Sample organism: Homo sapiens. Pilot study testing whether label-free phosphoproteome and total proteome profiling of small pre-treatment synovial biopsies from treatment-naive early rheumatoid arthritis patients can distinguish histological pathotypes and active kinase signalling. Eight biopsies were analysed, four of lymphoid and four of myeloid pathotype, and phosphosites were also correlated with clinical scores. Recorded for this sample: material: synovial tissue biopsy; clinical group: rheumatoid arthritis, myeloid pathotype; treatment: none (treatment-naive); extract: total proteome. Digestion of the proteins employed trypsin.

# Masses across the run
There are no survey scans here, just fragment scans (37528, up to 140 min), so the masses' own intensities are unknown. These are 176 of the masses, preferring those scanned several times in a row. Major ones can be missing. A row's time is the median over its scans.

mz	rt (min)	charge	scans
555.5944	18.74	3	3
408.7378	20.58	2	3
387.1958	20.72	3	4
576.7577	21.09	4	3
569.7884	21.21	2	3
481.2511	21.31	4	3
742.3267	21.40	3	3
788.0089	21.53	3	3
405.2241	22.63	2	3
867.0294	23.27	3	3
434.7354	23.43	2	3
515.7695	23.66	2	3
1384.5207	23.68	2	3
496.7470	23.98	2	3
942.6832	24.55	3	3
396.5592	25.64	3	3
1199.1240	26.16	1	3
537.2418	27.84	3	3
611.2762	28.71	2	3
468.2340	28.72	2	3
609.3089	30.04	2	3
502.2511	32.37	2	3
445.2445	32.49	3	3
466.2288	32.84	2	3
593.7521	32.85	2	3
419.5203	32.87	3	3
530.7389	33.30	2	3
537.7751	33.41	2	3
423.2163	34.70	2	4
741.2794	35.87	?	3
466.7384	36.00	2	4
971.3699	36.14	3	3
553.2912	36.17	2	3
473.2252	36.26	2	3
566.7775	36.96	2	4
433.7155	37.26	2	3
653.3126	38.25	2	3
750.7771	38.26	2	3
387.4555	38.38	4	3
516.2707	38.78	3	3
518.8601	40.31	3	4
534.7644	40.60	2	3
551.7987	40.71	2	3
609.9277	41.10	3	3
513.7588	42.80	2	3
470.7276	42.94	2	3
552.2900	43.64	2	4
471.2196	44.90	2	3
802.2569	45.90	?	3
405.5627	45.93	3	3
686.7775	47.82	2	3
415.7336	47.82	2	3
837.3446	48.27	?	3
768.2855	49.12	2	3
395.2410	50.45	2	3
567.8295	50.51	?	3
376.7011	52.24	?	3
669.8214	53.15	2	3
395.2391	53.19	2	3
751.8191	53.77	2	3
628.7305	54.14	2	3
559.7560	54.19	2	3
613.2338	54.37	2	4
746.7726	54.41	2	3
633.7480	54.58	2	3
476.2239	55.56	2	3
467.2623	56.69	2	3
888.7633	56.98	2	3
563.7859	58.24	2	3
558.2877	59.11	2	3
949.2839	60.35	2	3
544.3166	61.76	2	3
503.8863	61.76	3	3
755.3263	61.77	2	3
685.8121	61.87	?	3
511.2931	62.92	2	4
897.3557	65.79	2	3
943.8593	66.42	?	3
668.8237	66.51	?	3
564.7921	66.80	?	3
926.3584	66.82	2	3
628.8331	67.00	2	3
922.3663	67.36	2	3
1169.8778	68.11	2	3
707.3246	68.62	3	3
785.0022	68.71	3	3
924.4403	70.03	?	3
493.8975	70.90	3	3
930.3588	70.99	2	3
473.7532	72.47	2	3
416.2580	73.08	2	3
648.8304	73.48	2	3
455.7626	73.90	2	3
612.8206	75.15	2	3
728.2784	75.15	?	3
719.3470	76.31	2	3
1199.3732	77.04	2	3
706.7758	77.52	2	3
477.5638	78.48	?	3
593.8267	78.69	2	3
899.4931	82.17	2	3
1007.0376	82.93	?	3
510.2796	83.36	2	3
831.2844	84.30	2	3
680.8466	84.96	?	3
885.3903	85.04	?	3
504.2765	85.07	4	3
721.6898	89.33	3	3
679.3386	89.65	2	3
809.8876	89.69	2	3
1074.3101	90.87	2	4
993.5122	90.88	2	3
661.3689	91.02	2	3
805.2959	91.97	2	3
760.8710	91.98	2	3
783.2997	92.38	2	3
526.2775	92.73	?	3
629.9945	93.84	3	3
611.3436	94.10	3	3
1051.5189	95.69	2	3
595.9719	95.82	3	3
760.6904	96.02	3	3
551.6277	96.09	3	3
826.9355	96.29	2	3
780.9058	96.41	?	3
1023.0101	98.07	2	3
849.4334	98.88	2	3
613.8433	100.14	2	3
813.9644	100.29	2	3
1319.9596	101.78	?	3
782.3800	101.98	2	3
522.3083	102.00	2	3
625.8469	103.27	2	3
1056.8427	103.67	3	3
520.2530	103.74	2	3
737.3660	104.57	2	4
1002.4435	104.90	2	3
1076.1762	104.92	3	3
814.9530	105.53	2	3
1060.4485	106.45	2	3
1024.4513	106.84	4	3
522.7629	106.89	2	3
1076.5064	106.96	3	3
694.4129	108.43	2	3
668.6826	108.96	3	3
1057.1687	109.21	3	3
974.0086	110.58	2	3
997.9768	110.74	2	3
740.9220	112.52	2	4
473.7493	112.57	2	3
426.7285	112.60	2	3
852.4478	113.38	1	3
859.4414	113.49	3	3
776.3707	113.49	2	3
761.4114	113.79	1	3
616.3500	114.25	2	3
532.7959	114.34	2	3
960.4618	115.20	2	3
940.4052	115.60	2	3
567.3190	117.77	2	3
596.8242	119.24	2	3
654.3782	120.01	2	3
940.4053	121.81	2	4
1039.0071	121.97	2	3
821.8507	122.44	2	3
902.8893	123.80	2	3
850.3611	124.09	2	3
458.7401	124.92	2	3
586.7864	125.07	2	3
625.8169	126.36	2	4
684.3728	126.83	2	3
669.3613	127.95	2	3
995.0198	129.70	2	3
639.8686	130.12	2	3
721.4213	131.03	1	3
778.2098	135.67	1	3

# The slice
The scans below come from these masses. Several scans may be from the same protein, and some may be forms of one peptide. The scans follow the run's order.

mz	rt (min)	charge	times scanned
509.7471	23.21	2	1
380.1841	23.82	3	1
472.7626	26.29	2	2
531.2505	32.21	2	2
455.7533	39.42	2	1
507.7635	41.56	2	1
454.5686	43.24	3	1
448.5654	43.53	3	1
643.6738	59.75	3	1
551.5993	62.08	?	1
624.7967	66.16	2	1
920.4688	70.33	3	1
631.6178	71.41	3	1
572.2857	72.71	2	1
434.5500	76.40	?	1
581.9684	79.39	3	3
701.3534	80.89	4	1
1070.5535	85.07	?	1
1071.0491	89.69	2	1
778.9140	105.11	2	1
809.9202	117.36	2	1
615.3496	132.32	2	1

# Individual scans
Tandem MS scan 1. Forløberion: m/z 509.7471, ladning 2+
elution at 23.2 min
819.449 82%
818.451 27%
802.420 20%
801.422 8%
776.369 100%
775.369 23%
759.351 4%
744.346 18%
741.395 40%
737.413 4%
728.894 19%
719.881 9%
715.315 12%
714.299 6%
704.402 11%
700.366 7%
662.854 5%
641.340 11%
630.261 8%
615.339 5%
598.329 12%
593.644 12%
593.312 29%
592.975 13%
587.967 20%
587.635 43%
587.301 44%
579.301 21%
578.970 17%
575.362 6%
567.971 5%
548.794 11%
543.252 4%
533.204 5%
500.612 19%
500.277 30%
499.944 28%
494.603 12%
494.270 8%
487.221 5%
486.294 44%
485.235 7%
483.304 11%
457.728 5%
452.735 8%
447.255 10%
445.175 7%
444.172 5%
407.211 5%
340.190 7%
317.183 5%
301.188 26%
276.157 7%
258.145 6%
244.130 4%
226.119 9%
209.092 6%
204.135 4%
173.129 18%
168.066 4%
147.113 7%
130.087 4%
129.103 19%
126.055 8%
Fragment ions: y1+ at 147.113, y2+ at 276.157, y4+ at 486.294, y5+ at 615.339, y6+ at 775.369, b2+ at 244.130, b4+ at 533.204, b5+ at 630.261, y1-H2O+ at 129.103, y1-NH3+ at 130.087, y2-H2O+ at 258.145, b2-H2O+ at 226.119
Match: DKC[+57.0215]EPLEK
Reliability: 0.90
Other contenders: n/a

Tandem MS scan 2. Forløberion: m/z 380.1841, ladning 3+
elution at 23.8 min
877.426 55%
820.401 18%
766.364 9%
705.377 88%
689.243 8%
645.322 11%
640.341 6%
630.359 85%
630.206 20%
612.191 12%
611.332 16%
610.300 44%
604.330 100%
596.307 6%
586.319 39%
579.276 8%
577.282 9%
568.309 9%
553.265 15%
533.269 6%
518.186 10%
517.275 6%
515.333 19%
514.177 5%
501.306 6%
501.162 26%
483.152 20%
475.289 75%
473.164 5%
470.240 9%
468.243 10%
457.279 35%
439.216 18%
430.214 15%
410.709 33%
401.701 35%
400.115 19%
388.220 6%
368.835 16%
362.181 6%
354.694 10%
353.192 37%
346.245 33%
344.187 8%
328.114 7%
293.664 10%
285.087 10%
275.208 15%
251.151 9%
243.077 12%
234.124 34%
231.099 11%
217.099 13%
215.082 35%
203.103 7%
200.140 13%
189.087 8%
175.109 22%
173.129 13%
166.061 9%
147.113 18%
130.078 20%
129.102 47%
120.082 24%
Fragment ions: y1+ at 147.113, y2+ at 275.208, y3+ at 346.245, y4+ at 475.289, y5+ at 604.330, y6+ at 705.377, y6++ at 353.192, y7+ at 820.401, y7++ at 410.709, y8+ at 877.426, y8++ at 439.216, y1-H2O+ at 129.102, y4-H2O+ at 457.279, y5-H2O+ at 586.319, y5-H2O++ at 293.664, y6-H2O++ at 344.187, y7-H2O++ at 401.701, y8-H2O++ at 430.214, b5-NH3+ at 518.186, a2+ at 234.124, internal AK at 200.140, internal TE-CO at 203.103, internal TE at 231.099, F immonium at 120.082
Match: NFGDTEEAKK
Reliability: 0.99
Other contenders: n/a

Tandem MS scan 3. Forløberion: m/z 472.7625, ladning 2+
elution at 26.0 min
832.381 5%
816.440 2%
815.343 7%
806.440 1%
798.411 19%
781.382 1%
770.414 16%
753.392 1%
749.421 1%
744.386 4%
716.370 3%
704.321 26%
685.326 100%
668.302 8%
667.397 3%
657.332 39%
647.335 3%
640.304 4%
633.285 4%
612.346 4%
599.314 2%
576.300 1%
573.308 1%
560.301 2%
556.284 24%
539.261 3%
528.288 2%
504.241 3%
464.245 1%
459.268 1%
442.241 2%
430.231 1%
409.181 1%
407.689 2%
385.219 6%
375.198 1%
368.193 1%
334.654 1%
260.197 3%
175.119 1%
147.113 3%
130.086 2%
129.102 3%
Fragment ions: y1+ at 147.113, y2+ at 260.197, y5+ at 560.301, b3+ at 385.219, b4+ at 442.241, b5+ at 556.284, b6+ at 685.326, b7+ at 798.411, y1-H2O+ at 129.102, y1-NH3+ at 130.086, b3-NH3+ at 368.193, b5-NH3+ at 539.261, b6-NH3+ at 668.302, b6-NH3++ at 334.654, b7-NH3+ at 781.382, a5+ at 528.288, a6+ at 657.332, a7+ at 770.414, prec-NH3++ at 464.245
Match: RLDGNEIK
Reliability: 0.99
Other contenders: n/a

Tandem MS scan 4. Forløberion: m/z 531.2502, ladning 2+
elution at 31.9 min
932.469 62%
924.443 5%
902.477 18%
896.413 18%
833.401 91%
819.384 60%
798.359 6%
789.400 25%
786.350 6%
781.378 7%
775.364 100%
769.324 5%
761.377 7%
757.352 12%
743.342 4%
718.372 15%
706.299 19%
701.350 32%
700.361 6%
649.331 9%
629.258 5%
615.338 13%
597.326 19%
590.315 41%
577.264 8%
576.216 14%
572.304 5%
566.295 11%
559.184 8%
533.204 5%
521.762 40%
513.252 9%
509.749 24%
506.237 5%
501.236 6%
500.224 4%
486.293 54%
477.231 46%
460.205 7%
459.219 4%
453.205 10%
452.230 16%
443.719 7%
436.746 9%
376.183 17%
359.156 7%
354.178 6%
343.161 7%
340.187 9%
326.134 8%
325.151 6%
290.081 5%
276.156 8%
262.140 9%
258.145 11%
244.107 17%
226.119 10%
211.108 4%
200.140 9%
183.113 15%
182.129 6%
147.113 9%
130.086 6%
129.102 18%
Against scan 1, the neutral mass is about 43.01 Da heavier. Shared peaks include scan 1's y1+, y2+, y4+, y5+ and y6+. Shifted by that mass: that scan's b4+ to 576.216.
Fragment ions: y1+ at 147.113, y2+ at 276.156, y4+ at 486.293, y5+ at 615.338, y6+ at 775.364, y7++ at 452.230, b4+ at 576.216, b6+ at 786.350, y1-H2O+ at 129.102, y1-NH3+ at 130.086, y2-H2O+ at 258.145, y5-H2O+ at 597.326, y6-H2O+ at 757.352, y7-NH3++ at 443.719, b4-NH3+ at 559.184, b6-NH3+ at 769.324, internal EPL at 340.187
Match: [+43.0058]-DKC[+57.0215]EPLEK
Reliability: 0.85
Other contenders: something unlisted (prob. 0.15)

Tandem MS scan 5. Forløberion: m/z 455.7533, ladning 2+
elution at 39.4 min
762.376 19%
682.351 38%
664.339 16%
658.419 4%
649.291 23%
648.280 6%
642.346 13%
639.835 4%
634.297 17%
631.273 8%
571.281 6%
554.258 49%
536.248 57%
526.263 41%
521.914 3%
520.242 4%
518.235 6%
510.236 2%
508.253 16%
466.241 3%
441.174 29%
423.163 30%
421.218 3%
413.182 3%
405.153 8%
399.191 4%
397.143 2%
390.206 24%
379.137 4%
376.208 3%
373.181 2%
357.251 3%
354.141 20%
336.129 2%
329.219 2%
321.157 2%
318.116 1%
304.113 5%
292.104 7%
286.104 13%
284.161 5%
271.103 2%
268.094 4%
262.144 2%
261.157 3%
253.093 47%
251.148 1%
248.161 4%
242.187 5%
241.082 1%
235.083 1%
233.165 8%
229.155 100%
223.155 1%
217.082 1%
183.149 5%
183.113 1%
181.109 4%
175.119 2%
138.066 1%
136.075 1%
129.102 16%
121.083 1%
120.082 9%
Fragment ions: y2+ at 229.155, y3+ at 357.251, y6+ at 658.419, b2+ at 253.093, b3+ at 354.141, b4+ at 441.174, b5+ at 554.258, b6+ at 682.351, b7++ at 390.206, b2-H2O+ at 235.083, b3-H2O+ at 336.129, b4-H2O+ at 423.163, b5-H2O+ at 536.248, b6-H2O+ at 664.339, b7-NH3+ at 762.376, a4+ at 413.182, a5+ at 526.263, internal DT at 217.082, internal LK at 242.187, internal DTS-H2O at 286.104, internal DTS at 304.113, internal SLK at 329.219
Match: HDTSLKPI
Reliability: 0.99
Other contenders: n/a

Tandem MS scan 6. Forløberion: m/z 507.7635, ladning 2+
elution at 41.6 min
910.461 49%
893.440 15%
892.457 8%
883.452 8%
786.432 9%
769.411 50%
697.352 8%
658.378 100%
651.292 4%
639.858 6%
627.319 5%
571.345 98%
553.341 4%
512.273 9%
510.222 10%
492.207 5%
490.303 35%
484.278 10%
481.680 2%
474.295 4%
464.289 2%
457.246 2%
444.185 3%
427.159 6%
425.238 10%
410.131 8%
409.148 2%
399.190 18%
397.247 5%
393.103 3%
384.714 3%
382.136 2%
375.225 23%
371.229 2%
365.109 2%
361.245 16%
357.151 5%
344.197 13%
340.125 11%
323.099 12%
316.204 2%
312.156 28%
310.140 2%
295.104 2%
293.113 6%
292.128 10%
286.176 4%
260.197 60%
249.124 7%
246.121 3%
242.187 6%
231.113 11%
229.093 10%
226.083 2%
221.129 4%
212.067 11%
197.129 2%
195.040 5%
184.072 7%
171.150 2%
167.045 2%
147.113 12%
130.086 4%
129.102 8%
Fragment ions: y1+ at 147.113, y2+ at 260.197, y3+ at 375.225, y4+ at 474.295, y5+ at 571.345, y5++ at 286.176, y6+ at 658.378, y7+ at 786.432, b2+ at 229.093, b3+ at 357.151, b4+ at 444.185, y1-H2O+ at 129.102, y1-NH3+ at 130.086, y2-H2O+ at 242.187, y7-NH3+ at 769.411, y7-H2O++ at 384.714, y8-NH3+ at 883.452, b2-NH3+ at 212.067, b3-NH3+ at 340.125, b4-NH3+ at 427.159, internal PV at 197.129, internal PVD at 312.156, internal SPVD at 399.190, internal PVDI at 425.238
Match: NNQSPVDIK
Reliability: 0.99
Other contenders: n/a

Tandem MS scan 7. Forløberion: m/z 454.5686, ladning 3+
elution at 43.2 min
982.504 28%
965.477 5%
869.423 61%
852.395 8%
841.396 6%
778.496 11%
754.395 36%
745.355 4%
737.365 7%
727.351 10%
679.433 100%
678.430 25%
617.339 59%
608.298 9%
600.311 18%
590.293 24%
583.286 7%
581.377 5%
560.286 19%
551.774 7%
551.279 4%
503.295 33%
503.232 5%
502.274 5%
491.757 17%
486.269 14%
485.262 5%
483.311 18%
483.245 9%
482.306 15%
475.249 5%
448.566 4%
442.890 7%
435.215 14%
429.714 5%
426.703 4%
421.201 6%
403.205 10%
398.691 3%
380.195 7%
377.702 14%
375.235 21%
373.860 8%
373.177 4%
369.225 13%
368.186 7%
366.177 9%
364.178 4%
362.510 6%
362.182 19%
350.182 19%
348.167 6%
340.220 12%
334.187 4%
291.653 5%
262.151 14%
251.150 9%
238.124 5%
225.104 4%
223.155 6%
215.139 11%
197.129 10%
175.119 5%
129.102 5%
Fragment ions: y1+ at 175.119, y2+ at 262.151, y3+ at 375.235, y4+ at 503.295, y5+ at 617.339, y6+ at 754.395, y6++ at 377.702, y7+ at 869.423, y7++ at 435.215, y8+ at 982.504, y8++ at 491.757, y9++ at 560.286, y9+++ at 373.860, b3+ at 380.195, b5+ at 608.298, y4-NH3+ at 486.269, y5-NH3+ at 600.311, y6-NH3+ at 737.365, y7-NH3+ at 852.395, y7-NH3++ at 426.703, y8-NH3+ at 965.477, y8-NH3++ at 483.245, y9-H2O++ at 551.279, y9-NH3++ at 551.774, b3-H2O+ at 362.182, b5-H2O+ at 590.293, b6-H2O+ at 727.351, b6-H2O++ at 364.178, b7-H2O+ at 841.396, b7-H2O++ at 421.201, a2+ at 215.139, prec-H2O+++ at 448.566, internal LH-CO at 223.155, internal LH at 251.150, internal HLD at 366.177, internal HLDH at 503.232
Match: ELHLDHNQISR
Reliability: 0.99
Other contenders: n/a
Likely co-fragmented peptide: KVPVIPPR (2+), giving y3+ at 369.225, y4+ at 482.306, y5+ at 581.377, y6+ at 678.430

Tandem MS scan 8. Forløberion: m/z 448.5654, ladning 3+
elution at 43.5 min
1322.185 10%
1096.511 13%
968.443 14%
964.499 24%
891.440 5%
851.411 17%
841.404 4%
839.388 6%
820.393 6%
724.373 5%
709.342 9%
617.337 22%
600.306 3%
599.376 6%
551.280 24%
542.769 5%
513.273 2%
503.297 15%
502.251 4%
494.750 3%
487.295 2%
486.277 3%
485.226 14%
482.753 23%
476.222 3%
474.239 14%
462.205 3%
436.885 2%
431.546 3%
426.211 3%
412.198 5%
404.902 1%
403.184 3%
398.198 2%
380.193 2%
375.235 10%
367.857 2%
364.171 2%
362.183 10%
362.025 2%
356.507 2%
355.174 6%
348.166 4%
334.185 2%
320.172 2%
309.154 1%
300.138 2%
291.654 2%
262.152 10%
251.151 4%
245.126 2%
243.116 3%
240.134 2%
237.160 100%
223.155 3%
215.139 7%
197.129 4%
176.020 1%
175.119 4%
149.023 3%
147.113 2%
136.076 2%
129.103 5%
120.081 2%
Compared with scan 7, this peptide measures about 18.01 Da lighter. Shared peaks include that scan's b3+, y1+, y2+, y3+, y4+ and y5+. Moved by the same mass, divided by the ion's charge: scan 7's y7+ to 851.411, y7++ to 426.211, y8+ to 964.499, y8++ to 482.753, y9++ to 551.280.
Fragment ions: y1+ at 175.119, y2+ at 262.152, y3+ at 375.235, y4+ at 503.297, y5+ at 617.337, y7+ at 851.411, y7++ at 426.211, y8+ at 964.499, y8++ at 482.753, y9++ at 551.280, y9+++ at 367.857, b3+ at 380.193, b7+ at 841.404, b8++ at 485.226, y2-NH3+ at 245.126, y5-NH3+ at 600.306, y8-NH3++ at 474.239, y9-NH3++ at 542.769, b3-H2O+ at 362.183, b6-H2O+ at 709.342, b6-H2O++ at 355.174, b7-H2O++ at 412.198, b8-H2O++ at 476.222, a2+ at 215.139, internal LH-CO at 223.155, internal LH at 251.151, internal HLD[-18.0106] at 348.166
Match: ELHLD[-18.0106]HNQISR
Reliability: 0.90
Other contenders: n/a

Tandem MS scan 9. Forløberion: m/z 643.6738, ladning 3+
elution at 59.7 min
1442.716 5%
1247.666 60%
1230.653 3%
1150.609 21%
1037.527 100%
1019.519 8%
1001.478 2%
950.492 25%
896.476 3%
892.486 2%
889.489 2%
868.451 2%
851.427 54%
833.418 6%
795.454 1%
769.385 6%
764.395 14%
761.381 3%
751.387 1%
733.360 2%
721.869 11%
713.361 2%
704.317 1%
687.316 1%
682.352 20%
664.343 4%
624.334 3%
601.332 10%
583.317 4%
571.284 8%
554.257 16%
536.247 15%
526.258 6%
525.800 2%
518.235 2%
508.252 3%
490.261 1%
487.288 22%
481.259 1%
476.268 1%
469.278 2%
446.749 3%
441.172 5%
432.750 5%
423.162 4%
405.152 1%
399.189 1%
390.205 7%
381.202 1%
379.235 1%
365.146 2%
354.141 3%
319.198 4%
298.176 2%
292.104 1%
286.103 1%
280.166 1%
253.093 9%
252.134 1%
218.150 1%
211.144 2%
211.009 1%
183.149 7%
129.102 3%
Compared with scan 5, this peptide measures about 1018.51 Da heavier. Recurring here: that scan's b2+, b3+, b4+, b5+, b6+ and b7++. Shifted by that mass: that scan's y2+ to 1247.666 (y12+ here).
Fragment ions: y2+ at 218.150, y3+ at 319.198, y5+ at 487.288, y6+ at 601.332, y7+ at 764.395, y8+ at 851.427, y9+ at 950.492, y10+ at 1037.527, y11+ at 1150.609, y12+ at 1247.666, y12++ at 624.334, y17++ at 896.476, b2+ at 253.093, b3+ at 354.141, b4+ at 441.172, b5+ at 554.257, b6+ at 682.352, b7++ at 390.205, b8+ at 892.486, b8++ at 446.749, b9++ at 490.261, b11++ at 583.317, b13+ at 1442.716, b13++ at 721.869, y1-H2O+ at 129.102, y5-H2O+ at 469.278, y8-H2O+ at 833.418, y10-H2O+ at 1019.519, b4-H2O+ at 423.162, b5-H2O+ at 536.247, b6-H2O+ at 664.343, b7-H2O++ at 381.202, b9-H2O++ at 481.259, b13-NH3++ at 713.361, a5+ at 526.258, internal PI-CO at 183.149, internal PI at 211.144, internal PIS-H2O at 280.166, internal PIS at 298.176, internal SYN at 365.146
Match: HDTSLKPISVSYNPATAK
Reliability: 0.99
Other contenders: n/a

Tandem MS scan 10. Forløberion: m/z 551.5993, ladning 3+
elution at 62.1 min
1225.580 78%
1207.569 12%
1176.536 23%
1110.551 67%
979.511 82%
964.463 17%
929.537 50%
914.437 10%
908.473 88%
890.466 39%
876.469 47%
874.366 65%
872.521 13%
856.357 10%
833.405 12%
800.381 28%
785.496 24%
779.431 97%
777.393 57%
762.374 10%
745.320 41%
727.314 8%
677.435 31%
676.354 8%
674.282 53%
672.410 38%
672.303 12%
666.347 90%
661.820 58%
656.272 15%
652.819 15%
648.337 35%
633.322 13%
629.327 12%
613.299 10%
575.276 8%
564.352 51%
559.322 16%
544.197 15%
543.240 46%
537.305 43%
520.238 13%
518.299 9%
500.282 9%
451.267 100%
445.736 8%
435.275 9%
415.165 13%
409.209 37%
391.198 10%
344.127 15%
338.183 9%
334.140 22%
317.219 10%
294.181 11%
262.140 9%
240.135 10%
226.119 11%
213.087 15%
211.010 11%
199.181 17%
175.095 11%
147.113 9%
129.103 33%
Fragment ions: y1+ at 147.113, y2+ at 262.140, y3+ at 409.209, y4+ at 537.305, y5+ at 666.347, y6+ at 779.431, y7+ at 908.473, y8+ at 979.511, y9+ at 1110.551, y10+ at 1225.580, y10++ at 613.299, y11++ at 661.820, b5+ at 543.240, b6+ at 674.282, b7+ at 745.320, b8+ at 874.366, y1-H2O+ at 129.103, y3-H2O+ at 391.198, y5-H2O+ at 648.337, y7-H2O+ at 890.466, y7-H2O++ at 445.736, y10-H2O+ at 1207.569, y11-H2O++ at 652.819, b6-H2O+ at 656.272, b7-H2O+ at 727.314, b8-H2O+ at 856.357, internal PD at 213.087, internal PDM at 344.127, internal PDMA at 415.165, internal IEKF at 518.299, internal EKFD at 520.238
Match: SDKPDMAEIEKFDK
Reliability: 0.99
Other contenders: n/a
Likely co-fragmented peptide: SSGSLLNNAIK (2+), giving y5+ at 559.322, y6+ at 672.410, y8+ at 872.521, y9+ at 929.537

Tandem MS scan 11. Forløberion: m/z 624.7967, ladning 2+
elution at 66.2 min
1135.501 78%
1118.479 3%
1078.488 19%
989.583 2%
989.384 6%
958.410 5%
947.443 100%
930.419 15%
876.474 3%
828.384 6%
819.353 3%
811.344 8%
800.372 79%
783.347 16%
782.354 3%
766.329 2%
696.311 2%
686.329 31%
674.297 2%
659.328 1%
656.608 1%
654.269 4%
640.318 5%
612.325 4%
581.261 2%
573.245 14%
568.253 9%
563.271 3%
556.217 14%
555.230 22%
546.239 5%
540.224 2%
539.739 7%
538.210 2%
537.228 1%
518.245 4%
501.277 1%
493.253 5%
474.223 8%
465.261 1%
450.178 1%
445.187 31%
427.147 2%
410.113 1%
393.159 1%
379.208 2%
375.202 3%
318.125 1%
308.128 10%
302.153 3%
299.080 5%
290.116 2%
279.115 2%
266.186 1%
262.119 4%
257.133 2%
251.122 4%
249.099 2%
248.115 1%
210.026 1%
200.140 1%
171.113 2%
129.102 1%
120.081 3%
Fragment ions: -
Match: unknown

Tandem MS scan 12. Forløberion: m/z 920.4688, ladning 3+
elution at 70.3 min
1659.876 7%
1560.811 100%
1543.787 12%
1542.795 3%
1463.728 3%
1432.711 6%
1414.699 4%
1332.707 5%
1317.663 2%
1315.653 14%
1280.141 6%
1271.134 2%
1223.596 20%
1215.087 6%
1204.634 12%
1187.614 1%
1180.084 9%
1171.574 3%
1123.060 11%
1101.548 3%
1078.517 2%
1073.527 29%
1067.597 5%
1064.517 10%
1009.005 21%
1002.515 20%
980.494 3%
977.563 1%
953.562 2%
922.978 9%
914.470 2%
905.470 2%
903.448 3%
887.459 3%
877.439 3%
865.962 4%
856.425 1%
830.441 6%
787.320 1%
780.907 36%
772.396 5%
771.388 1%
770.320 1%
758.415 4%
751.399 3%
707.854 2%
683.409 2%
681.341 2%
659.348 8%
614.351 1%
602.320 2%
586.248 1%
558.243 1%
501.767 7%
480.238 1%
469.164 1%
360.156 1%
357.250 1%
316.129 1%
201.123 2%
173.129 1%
Fragment ions: y3+ at 357.250, y6+ at 683.409, y8+ at 953.562, y9+ at 1067.597, y11+ at 1332.707, y13+ at 1560.811, y13++ at 780.907, y14+ at 1659.876, y14++ at 830.441, y15++ at 865.962, y16++ at 922.978, y17++ at 980.494, y18++ at 1009.005, y19++ at 1073.527, y20++ at 1123.060, y21++ at 1180.084, y22++ at 1223.596, y23++ at 1280.141, b2+ at 201.123, b6+ at 614.351, y13-H2O+ at 1542.795, y13-NH3+ at 1543.787, y13-NH3++ at 772.396, y19-H2O++ at 1064.517, y21-NH3++ at 1171.574, y22-NH3++ at 1215.087, y23-H2O++ at 1271.134, b20-H2O++ at 1078.517, a2+ at 173.129, prec-H2O+++ at 914.470
Match: SLLSNVEGDNAVPMQHNNRPTQPLK
Reliability: 0.99
Other contenders: n/a

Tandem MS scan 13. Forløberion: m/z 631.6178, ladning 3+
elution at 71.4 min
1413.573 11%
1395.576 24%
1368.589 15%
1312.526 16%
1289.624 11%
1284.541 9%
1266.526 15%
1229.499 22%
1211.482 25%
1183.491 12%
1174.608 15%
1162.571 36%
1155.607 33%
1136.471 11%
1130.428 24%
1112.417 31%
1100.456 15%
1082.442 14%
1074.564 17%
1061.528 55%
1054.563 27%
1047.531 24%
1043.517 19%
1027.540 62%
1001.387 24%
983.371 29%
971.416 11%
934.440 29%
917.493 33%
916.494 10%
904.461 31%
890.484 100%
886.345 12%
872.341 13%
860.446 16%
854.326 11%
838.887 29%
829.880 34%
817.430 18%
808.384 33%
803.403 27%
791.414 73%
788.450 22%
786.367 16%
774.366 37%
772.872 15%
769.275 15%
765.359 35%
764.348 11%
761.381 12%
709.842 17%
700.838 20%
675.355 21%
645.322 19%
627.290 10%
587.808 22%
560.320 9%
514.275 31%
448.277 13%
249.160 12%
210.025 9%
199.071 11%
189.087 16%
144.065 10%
Fragment ions: y4+ at 448.277, y7+ at 791.414, y8+ at 890.484, y9+ at 1027.540, y9++ at 514.275, y10+ at 1174.608, y10++ at 587.808, y11++ at 645.322, y12++ at 709.842, y13++ at 774.366, y14++ at 838.887, y12-H2O++ at 700.838, y13-H2O++ at 765.359, y14-H2O++ at 829.880, b2-H2O+ at 199.071, a2+ at 189.087
Match: DTEEEDFHVDQ[+0.9840]VTTVK
Reliability: 0.95
Other contenders: n/a

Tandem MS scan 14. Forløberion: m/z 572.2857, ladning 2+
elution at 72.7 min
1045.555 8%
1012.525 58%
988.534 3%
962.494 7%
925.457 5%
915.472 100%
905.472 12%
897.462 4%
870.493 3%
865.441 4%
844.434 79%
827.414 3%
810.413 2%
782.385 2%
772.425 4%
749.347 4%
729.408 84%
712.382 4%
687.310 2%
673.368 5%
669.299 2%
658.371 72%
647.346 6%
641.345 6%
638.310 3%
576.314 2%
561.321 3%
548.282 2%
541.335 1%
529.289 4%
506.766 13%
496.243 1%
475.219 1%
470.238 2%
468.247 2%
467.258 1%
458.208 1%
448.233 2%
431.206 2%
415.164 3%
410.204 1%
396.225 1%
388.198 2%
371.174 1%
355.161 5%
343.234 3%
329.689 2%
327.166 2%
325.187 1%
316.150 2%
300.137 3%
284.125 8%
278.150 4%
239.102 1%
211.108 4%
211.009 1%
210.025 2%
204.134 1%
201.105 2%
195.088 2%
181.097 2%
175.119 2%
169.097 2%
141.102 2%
Fragment ions: y1+ at 175.119, y3+ at 448.233, y4+ at 561.321, y5+ at 658.371, y5++ at 329.689, y6+ at 729.408, y7+ at 844.434, y8+ at 915.472, y9+ at 1012.525, y9++ at 506.766, b3+ at 300.137, b4+ at 415.164, y3-NH3+ at 431.206, y5-NH3+ at 641.345, y6-NH3+ at 712.382, y7-NH3+ at 827.414, y8-H2O+ at 897.462, a2+ at 201.105, internal PA-CO at 141.102, internal PA at 169.097, internal PAD at 284.125, internal PADA at 355.161, internal PLC[+57.0215] at 371.174
Match: MPADAPLC[+57.0215]LR
Reliability: 0.99
Other contenders: n/a

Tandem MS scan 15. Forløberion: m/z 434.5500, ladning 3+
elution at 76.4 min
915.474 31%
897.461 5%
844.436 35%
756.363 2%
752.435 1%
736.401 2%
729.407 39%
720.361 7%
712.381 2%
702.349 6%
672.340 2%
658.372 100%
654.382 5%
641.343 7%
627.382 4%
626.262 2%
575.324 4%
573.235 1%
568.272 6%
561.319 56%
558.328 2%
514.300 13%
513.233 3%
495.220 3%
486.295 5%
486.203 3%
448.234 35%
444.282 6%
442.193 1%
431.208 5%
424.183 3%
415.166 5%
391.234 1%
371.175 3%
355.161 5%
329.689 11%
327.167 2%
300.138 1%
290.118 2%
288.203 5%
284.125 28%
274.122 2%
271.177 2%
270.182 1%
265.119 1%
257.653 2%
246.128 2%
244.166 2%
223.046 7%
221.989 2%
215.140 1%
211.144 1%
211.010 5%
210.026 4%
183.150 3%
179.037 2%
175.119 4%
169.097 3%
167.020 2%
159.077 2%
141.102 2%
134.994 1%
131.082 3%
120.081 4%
Against scan 14, this peptide measures about 158.07 Da heavier. Shared peaks include scan 14's y1+, y3+, y4+, y5+, y5++, y6+, y7+ and y8+. Moved by the same mass: scan 14's b4+ to 573.235 (b6+ here).
Fragment ions: y1+ at 175.119, y2+ at 288.203, y3+ at 448.234, y4+ at 561.319, y5+ at 658.372, y5++ at 329.689, y6+ at 729.407, y7+ at 844.436, y8+ at 915.474, b2+ at 159.077, b3+ at 290.118, b6+ at 573.235, y2-NH3+ at 271.177, y3-NH3+ at 431.208, y5-NH3+ at 641.343, y6-NH3+ at 712.381, y8-H2O+ at 897.461, b7-H2O+ at 626.262, a2+ at 131.082, internal PA-CO at 141.102, internal PA at 169.097, internal PL-CO at 183.150, internal PL at 211.144, internal LC[+57.0215]-CO at 246.128, internal LC[+57.0215] at 274.122, internal PAD at 284.125, internal AMP at 300.138, internal PADA at 355.161, internal PLC[+57.0215] at 371.175, internal MPAD at 415.166
Match: SAMPADAPLC[+57.0215]LR
Reliability: 0.99
Other contenders: n/a

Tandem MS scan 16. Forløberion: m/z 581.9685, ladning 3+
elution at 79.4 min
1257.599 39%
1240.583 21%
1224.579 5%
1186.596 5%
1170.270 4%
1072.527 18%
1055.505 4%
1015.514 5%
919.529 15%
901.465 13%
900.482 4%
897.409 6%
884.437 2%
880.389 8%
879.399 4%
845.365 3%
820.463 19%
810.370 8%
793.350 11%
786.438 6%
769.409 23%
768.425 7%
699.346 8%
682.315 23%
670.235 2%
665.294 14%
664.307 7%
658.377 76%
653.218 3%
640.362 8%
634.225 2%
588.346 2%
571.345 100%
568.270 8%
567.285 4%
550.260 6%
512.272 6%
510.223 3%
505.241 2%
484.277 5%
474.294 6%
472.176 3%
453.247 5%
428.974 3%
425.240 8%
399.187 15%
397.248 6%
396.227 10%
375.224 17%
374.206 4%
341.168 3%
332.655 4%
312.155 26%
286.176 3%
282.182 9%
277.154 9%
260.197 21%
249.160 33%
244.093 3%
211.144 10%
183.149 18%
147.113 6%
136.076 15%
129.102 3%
Against scan 6, the neutral mass is about 729.37 Da heavier. Recurring here: scan 6's y1+, y2+, y3+, y4+, y5+, y5++, y6+ and y7+.
Fragment ions: y1+ at 147.113, y2+ at 260.197, y3+ at 375.224, y4+ at 474.294, y5+ at 571.345, y5++ at 286.176, y6+ at 658.377, y7+ at 786.438, y8+ at 901.465, y9+ at 1015.514, y10+ at 1072.527, y12+ at 1257.599, b2+ at 277.154, b3+ at 374.206, y1-H2O+ at 129.102, y6-H2O+ at 640.362, y7-H2O+ at 768.425, y7-NH3+ at 769.409, y8-NH3+ at 884.437, y10-NH3+ at 1055.505, y12-NH3+ at 1240.583, a2+ at 249.160, internal PI-CO at 183.149, internal PI at 211.144, internal N[+0.9840]Q at 244.093, internal PIA at 282.182, internal PVD at 312.155, internal PIAN at 396.227, internal SPVD at 399.187, internal PVDI at 425.240, internal PIANG at 453.247, internal PIANGN at 567.285, Y immonium at 136.076
Match: LYPIANGNN[+0.9840]QSPVDIK
Reliability: 0.90
Other contenders: LYPIANGN[+0.9840]NQSPVDIK (prob. 0.10)
The doubt is over which residue is modified.

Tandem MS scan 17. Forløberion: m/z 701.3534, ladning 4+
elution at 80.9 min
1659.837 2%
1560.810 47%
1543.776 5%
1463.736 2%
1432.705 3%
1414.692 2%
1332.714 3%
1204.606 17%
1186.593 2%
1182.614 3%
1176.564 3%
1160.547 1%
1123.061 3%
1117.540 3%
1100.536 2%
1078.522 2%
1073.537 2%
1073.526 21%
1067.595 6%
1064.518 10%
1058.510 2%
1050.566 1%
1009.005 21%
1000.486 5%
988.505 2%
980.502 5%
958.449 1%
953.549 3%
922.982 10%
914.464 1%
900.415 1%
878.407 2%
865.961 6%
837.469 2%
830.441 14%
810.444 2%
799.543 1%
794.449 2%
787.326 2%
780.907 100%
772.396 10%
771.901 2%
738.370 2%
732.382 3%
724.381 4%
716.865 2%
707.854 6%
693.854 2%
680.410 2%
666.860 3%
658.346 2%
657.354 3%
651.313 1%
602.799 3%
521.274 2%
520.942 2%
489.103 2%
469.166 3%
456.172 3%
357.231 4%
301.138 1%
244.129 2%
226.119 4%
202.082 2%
Against scan 12, the neutral mass is about 43.00 Da heavier. The peaks in common include that scan's y13++, y14++, y15++, y16++, y17++, y18++, y19++ and y20++. Moved by the same mass: that scan's b2+ to 244.129, b6+ to 657.354.
Fragment ions: y8+ at 953.549, y9+ at 1067.595, y11+ at 1332.714, y11++ at 666.860, y12++ at 732.382, y13+ at 1560.810, y13++ at 780.907, y13+++ at 520.942, y14++ at 830.441, y15++ at 865.961, y16++ at 922.982, y17++ at 980.502, y18++ at 1009.005, y19++ at 1073.526, y20++ at 1123.061, b2+ at 244.129, b6+ at 657.354, b9+ at 958.449, y9-NH3+ at 1050.566, y11-NH3++ at 658.346, y13-NH3+ at 1543.776, y13-H2O++ at 771.901, y13-NH3++ at 772.396, y16-NH3++ at 914.464, y18-NH3++ at 1000.486, y19-H2O++ at 1064.518, b2-H2O+ at 226.119, internal SN at 202.082, y13+++ 13C at 521.274
Match: [+43.0058]-SLLSNVEGDNAVPMQHNNRPTQPLK
Reliability: 0.85
Other contenders: something unlisted (prob. 0.15)

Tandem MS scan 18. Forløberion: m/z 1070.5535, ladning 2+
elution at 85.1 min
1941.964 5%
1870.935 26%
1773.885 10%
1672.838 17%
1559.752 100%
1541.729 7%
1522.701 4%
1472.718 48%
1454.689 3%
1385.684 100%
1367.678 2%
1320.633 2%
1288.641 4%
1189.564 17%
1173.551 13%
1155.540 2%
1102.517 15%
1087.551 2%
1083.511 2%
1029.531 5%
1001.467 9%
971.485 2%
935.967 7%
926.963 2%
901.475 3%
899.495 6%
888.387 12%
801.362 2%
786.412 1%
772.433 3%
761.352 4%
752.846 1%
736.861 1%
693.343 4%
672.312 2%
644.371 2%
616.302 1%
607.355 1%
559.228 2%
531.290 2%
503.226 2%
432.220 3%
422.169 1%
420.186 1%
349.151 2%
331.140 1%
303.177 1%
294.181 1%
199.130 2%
Fragment ions: y3+ at 303.177, y4+ at 432.220, y5+ at 531.290, y6+ at 644.371, y7+ at 772.433, y8+ at 901.475, y9+ at 1029.531, y10+ at 1189.564, y11+ at 1288.641, y12+ at 1385.684, y12++ at 693.343, y13+ at 1472.718, y13++ at 736.861, y14+ at 1559.752, y15+ at 1672.838, y16+ at 1773.885, y17+ at 1870.935, y17++ at 935.967, y18+ at 1941.964, y18++ at 971.485, y12-H2O+ at 1367.678, y14-H2O+ at 1541.729, y17-H2O++ at 926.963
Match: VVAPTISSPVC[+57.0215]QEQLVEAGR
Reliability: 0.99
Other contenders: n/a

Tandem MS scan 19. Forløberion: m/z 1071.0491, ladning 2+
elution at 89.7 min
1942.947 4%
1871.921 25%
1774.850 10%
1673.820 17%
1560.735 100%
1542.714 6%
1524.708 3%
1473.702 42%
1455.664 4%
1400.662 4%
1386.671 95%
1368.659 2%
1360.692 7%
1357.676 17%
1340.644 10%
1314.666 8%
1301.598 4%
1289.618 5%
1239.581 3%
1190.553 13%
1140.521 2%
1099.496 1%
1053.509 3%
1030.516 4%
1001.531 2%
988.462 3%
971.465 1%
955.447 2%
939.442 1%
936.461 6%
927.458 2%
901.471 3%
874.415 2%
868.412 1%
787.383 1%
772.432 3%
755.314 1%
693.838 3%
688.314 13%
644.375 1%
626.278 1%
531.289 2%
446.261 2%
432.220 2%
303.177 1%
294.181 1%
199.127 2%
Relative to scan 18, this peptide measures about 0.99 Da heavier. The peaks in common include that scan's y3+, y4+, y5+, y6+, y7+ and y8+. Shifted by that mass, divided by the ion's charge: that scan's y9+ to 1030.516, y10+ to 1190.553, y11+ to 1289.618, y12+ to 1386.671, y12++ to 693.838.
Fragment ions: y3+ at 303.177, y4+ at 432.220, y5+ at 531.289, y6+ at 644.375, y7+ at 772.432, y8+ at 901.471, y9+ at 1030.516, y10+ at 1190.553, y11+ at 1289.618, y12+ at 1386.671, y12++ at 693.838, y13+ at 1473.702, y14+ at 1560.735, y15+ at 1673.820, y16+ at 1774.850, y17+ at 1871.921, y17++ at 936.461, y18+ at 1942.947, y12-H2O+ at 1368.659, y14-H2O+ at 1542.714, y17-H2O++ at 927.458
Match: VVAPTISSPVC[+57.0215]Q[+0.9840]EQLVEAGR
Reliability: 0.99
Other contenders: n/a

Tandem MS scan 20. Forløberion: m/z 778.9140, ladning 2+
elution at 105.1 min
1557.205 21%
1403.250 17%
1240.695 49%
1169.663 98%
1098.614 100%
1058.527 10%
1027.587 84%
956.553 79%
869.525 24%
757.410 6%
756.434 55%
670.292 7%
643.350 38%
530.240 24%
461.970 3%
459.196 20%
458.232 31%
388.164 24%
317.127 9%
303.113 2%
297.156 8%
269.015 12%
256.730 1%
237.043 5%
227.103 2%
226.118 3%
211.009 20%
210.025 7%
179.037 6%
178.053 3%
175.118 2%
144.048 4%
Fragment ions: y1+ at 175.118, y4+ at 458.232, y6+ at 643.350, y7+ at 756.434, y8+ at 869.525, y9+ at 956.553, y10+ at 1027.587, y11+ at 1098.614, y12+ at 1169.663, y13+ at 1240.695, b2+ at 317.127, b3+ at 388.164, b4+ at 459.196, b5+ at 530.240, b7-H2O+ at 670.292, internal C[+57.0215]AA at 303.113
Match: [+43.0058]-LC[+57.0215]AAAASILGKPADR
Reliability: 0.85
Other contenders: something unlisted (prob. 0.15)

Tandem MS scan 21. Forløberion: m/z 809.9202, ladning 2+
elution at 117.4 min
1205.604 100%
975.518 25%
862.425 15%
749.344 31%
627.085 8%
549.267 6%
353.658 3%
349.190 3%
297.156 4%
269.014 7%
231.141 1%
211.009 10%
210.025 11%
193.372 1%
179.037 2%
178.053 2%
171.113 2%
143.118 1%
Fragment ions: y3+ at 349.190, y5+ at 549.267, y7+ at 749.344, y8+ at 862.425, y9+ at 975.518, y11+ at 1205.604, b2+ at 171.113, b4-H2O+ at 297.156, a2+ at 143.118
Match: VAGSVTELIQ[+0.9840]AAEAMK
Reliability: 0.90
Other contenders: n/a

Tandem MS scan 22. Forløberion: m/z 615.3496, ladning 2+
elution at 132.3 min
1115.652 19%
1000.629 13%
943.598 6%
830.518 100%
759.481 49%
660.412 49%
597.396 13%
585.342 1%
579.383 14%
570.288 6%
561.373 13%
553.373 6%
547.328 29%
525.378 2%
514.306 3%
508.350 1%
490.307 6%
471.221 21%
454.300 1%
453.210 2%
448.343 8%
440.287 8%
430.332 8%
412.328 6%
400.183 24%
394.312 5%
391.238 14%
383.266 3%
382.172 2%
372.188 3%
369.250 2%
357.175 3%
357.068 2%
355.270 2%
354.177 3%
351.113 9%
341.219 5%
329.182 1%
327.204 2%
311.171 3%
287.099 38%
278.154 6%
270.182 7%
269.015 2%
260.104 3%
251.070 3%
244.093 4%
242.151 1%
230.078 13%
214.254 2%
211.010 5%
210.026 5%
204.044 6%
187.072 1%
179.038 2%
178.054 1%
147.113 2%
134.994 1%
Fragment ions: y1+ at 147.113, y2+ at 278.154, y3+ at 391.238, y4+ at 490.307, y5+ at 547.328, y6+ at 660.412, y7+ at 759.481, y8+ at 830.518, y9+ at 943.598, y10+ at 1000.629, y11+ at 1115.652, b2+ at 230.078, b3+ at 287.099, b4+ at 400.183, b5+ at 471.221, b6+ at 570.288, b4-H2O+ at 382.172, b5-H2O+ at 453.210, a4+ at 372.188, internal GLA at 242.151, internal VIG at 270.182, internal GLAV at 341.219, internal DGLA at 357.175, internal VIGV at 369.250, internal IGVL at 383.266
Match: [+43.0058]-ADGLAVIGVLMK
Reliability: 0.85
Other contenders: something unlisted (prob. 0.15)

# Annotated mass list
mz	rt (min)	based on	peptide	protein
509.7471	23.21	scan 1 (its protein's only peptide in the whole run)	DKC[+57.0215]EPLEK	ORM2 (or a close relative) (rests on one peptide)
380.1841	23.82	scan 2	NFGDTEEAKK	SERPINA1
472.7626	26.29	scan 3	RLDGNEIK	FMOD (or a close relative)
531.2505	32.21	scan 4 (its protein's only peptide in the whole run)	[+43.0058]-DKC[+57.0215]EPLEK	ORM2 (or a close relative) (rests on one peptide)
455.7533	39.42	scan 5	HDTSLKPI	CA1
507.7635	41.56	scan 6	NNQSPVDIK	CA1
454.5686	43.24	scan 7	ELHLDHNQISR	FMOD
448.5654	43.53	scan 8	ELHLD[-18.0106]HNQISR	FMOD
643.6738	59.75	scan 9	HDTSLKPISVSYNPATAK	CA1
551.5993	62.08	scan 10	SDKPDMAEIEKFDK	TMSB4X
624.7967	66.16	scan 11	unknown	-
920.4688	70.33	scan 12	SLLSNVEGDNAVPMQHNNRPTQPLK	CA1
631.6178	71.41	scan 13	DTEEEDFHVDQ[+0.9840]VTTVK	SERPINA1
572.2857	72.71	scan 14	MPADAPLC[+57.0215]LR	FMOD
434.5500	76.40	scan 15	SAMPADAPLC[+57.0215]LR	FMOD
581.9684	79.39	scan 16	LYPIANGNN[+0.9840]QSPVDIK (site uncertain)	CA1
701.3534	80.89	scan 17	[+43.0058]-SLLSNVEGDNAVPMQHNNRPTQPLK	CA1
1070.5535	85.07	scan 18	VVAPTISSPVC[+57.0215]QEQLVEAGR	TLN1
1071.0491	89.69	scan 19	VVAPTISSPVC[+57.0215]Q[+0.9840]EQLVEAGR	TLN1
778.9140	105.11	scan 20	[+43.0058]-LC[+57.0215]AAAASILGKPADR	DDT (or a close relative)
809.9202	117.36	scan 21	VAGSVTELIQ[+0.9840]AAEAMK	TLN1
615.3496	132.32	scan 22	[+43.0058]-ADGLAVIGVLMK	CA1

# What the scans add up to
- Scans 2 and 13: 2 peptides of Alpha-1-antitrypsin (SERPINA1, P01009). These scans cover residues 170-179 and 226-241 of its 418 residues.
- Scans 3, 7, 8, 14 and 15: 4 peptides of Fibromodulin (FMOD, Q06828). These scans cover residues 180-190, 349-356 and 358-369 of its 376 residues. 1 of the peptides could also come from a close relative.
- Scans 5, 6, 9, 12, 16, 17 and 22: 6 peptides of Carbonic anhydrase 1 (CA1, P00915). These scans cover residues 20-35, 41-58, 139-150 and 229-253 of its 261 residues.
- Scans 18, 19 and 21: 2 peptides of Talin-1 (TLN1, Q9Y490). These scans cover residues 722-741 and 2276-2291 of its 2541 residues.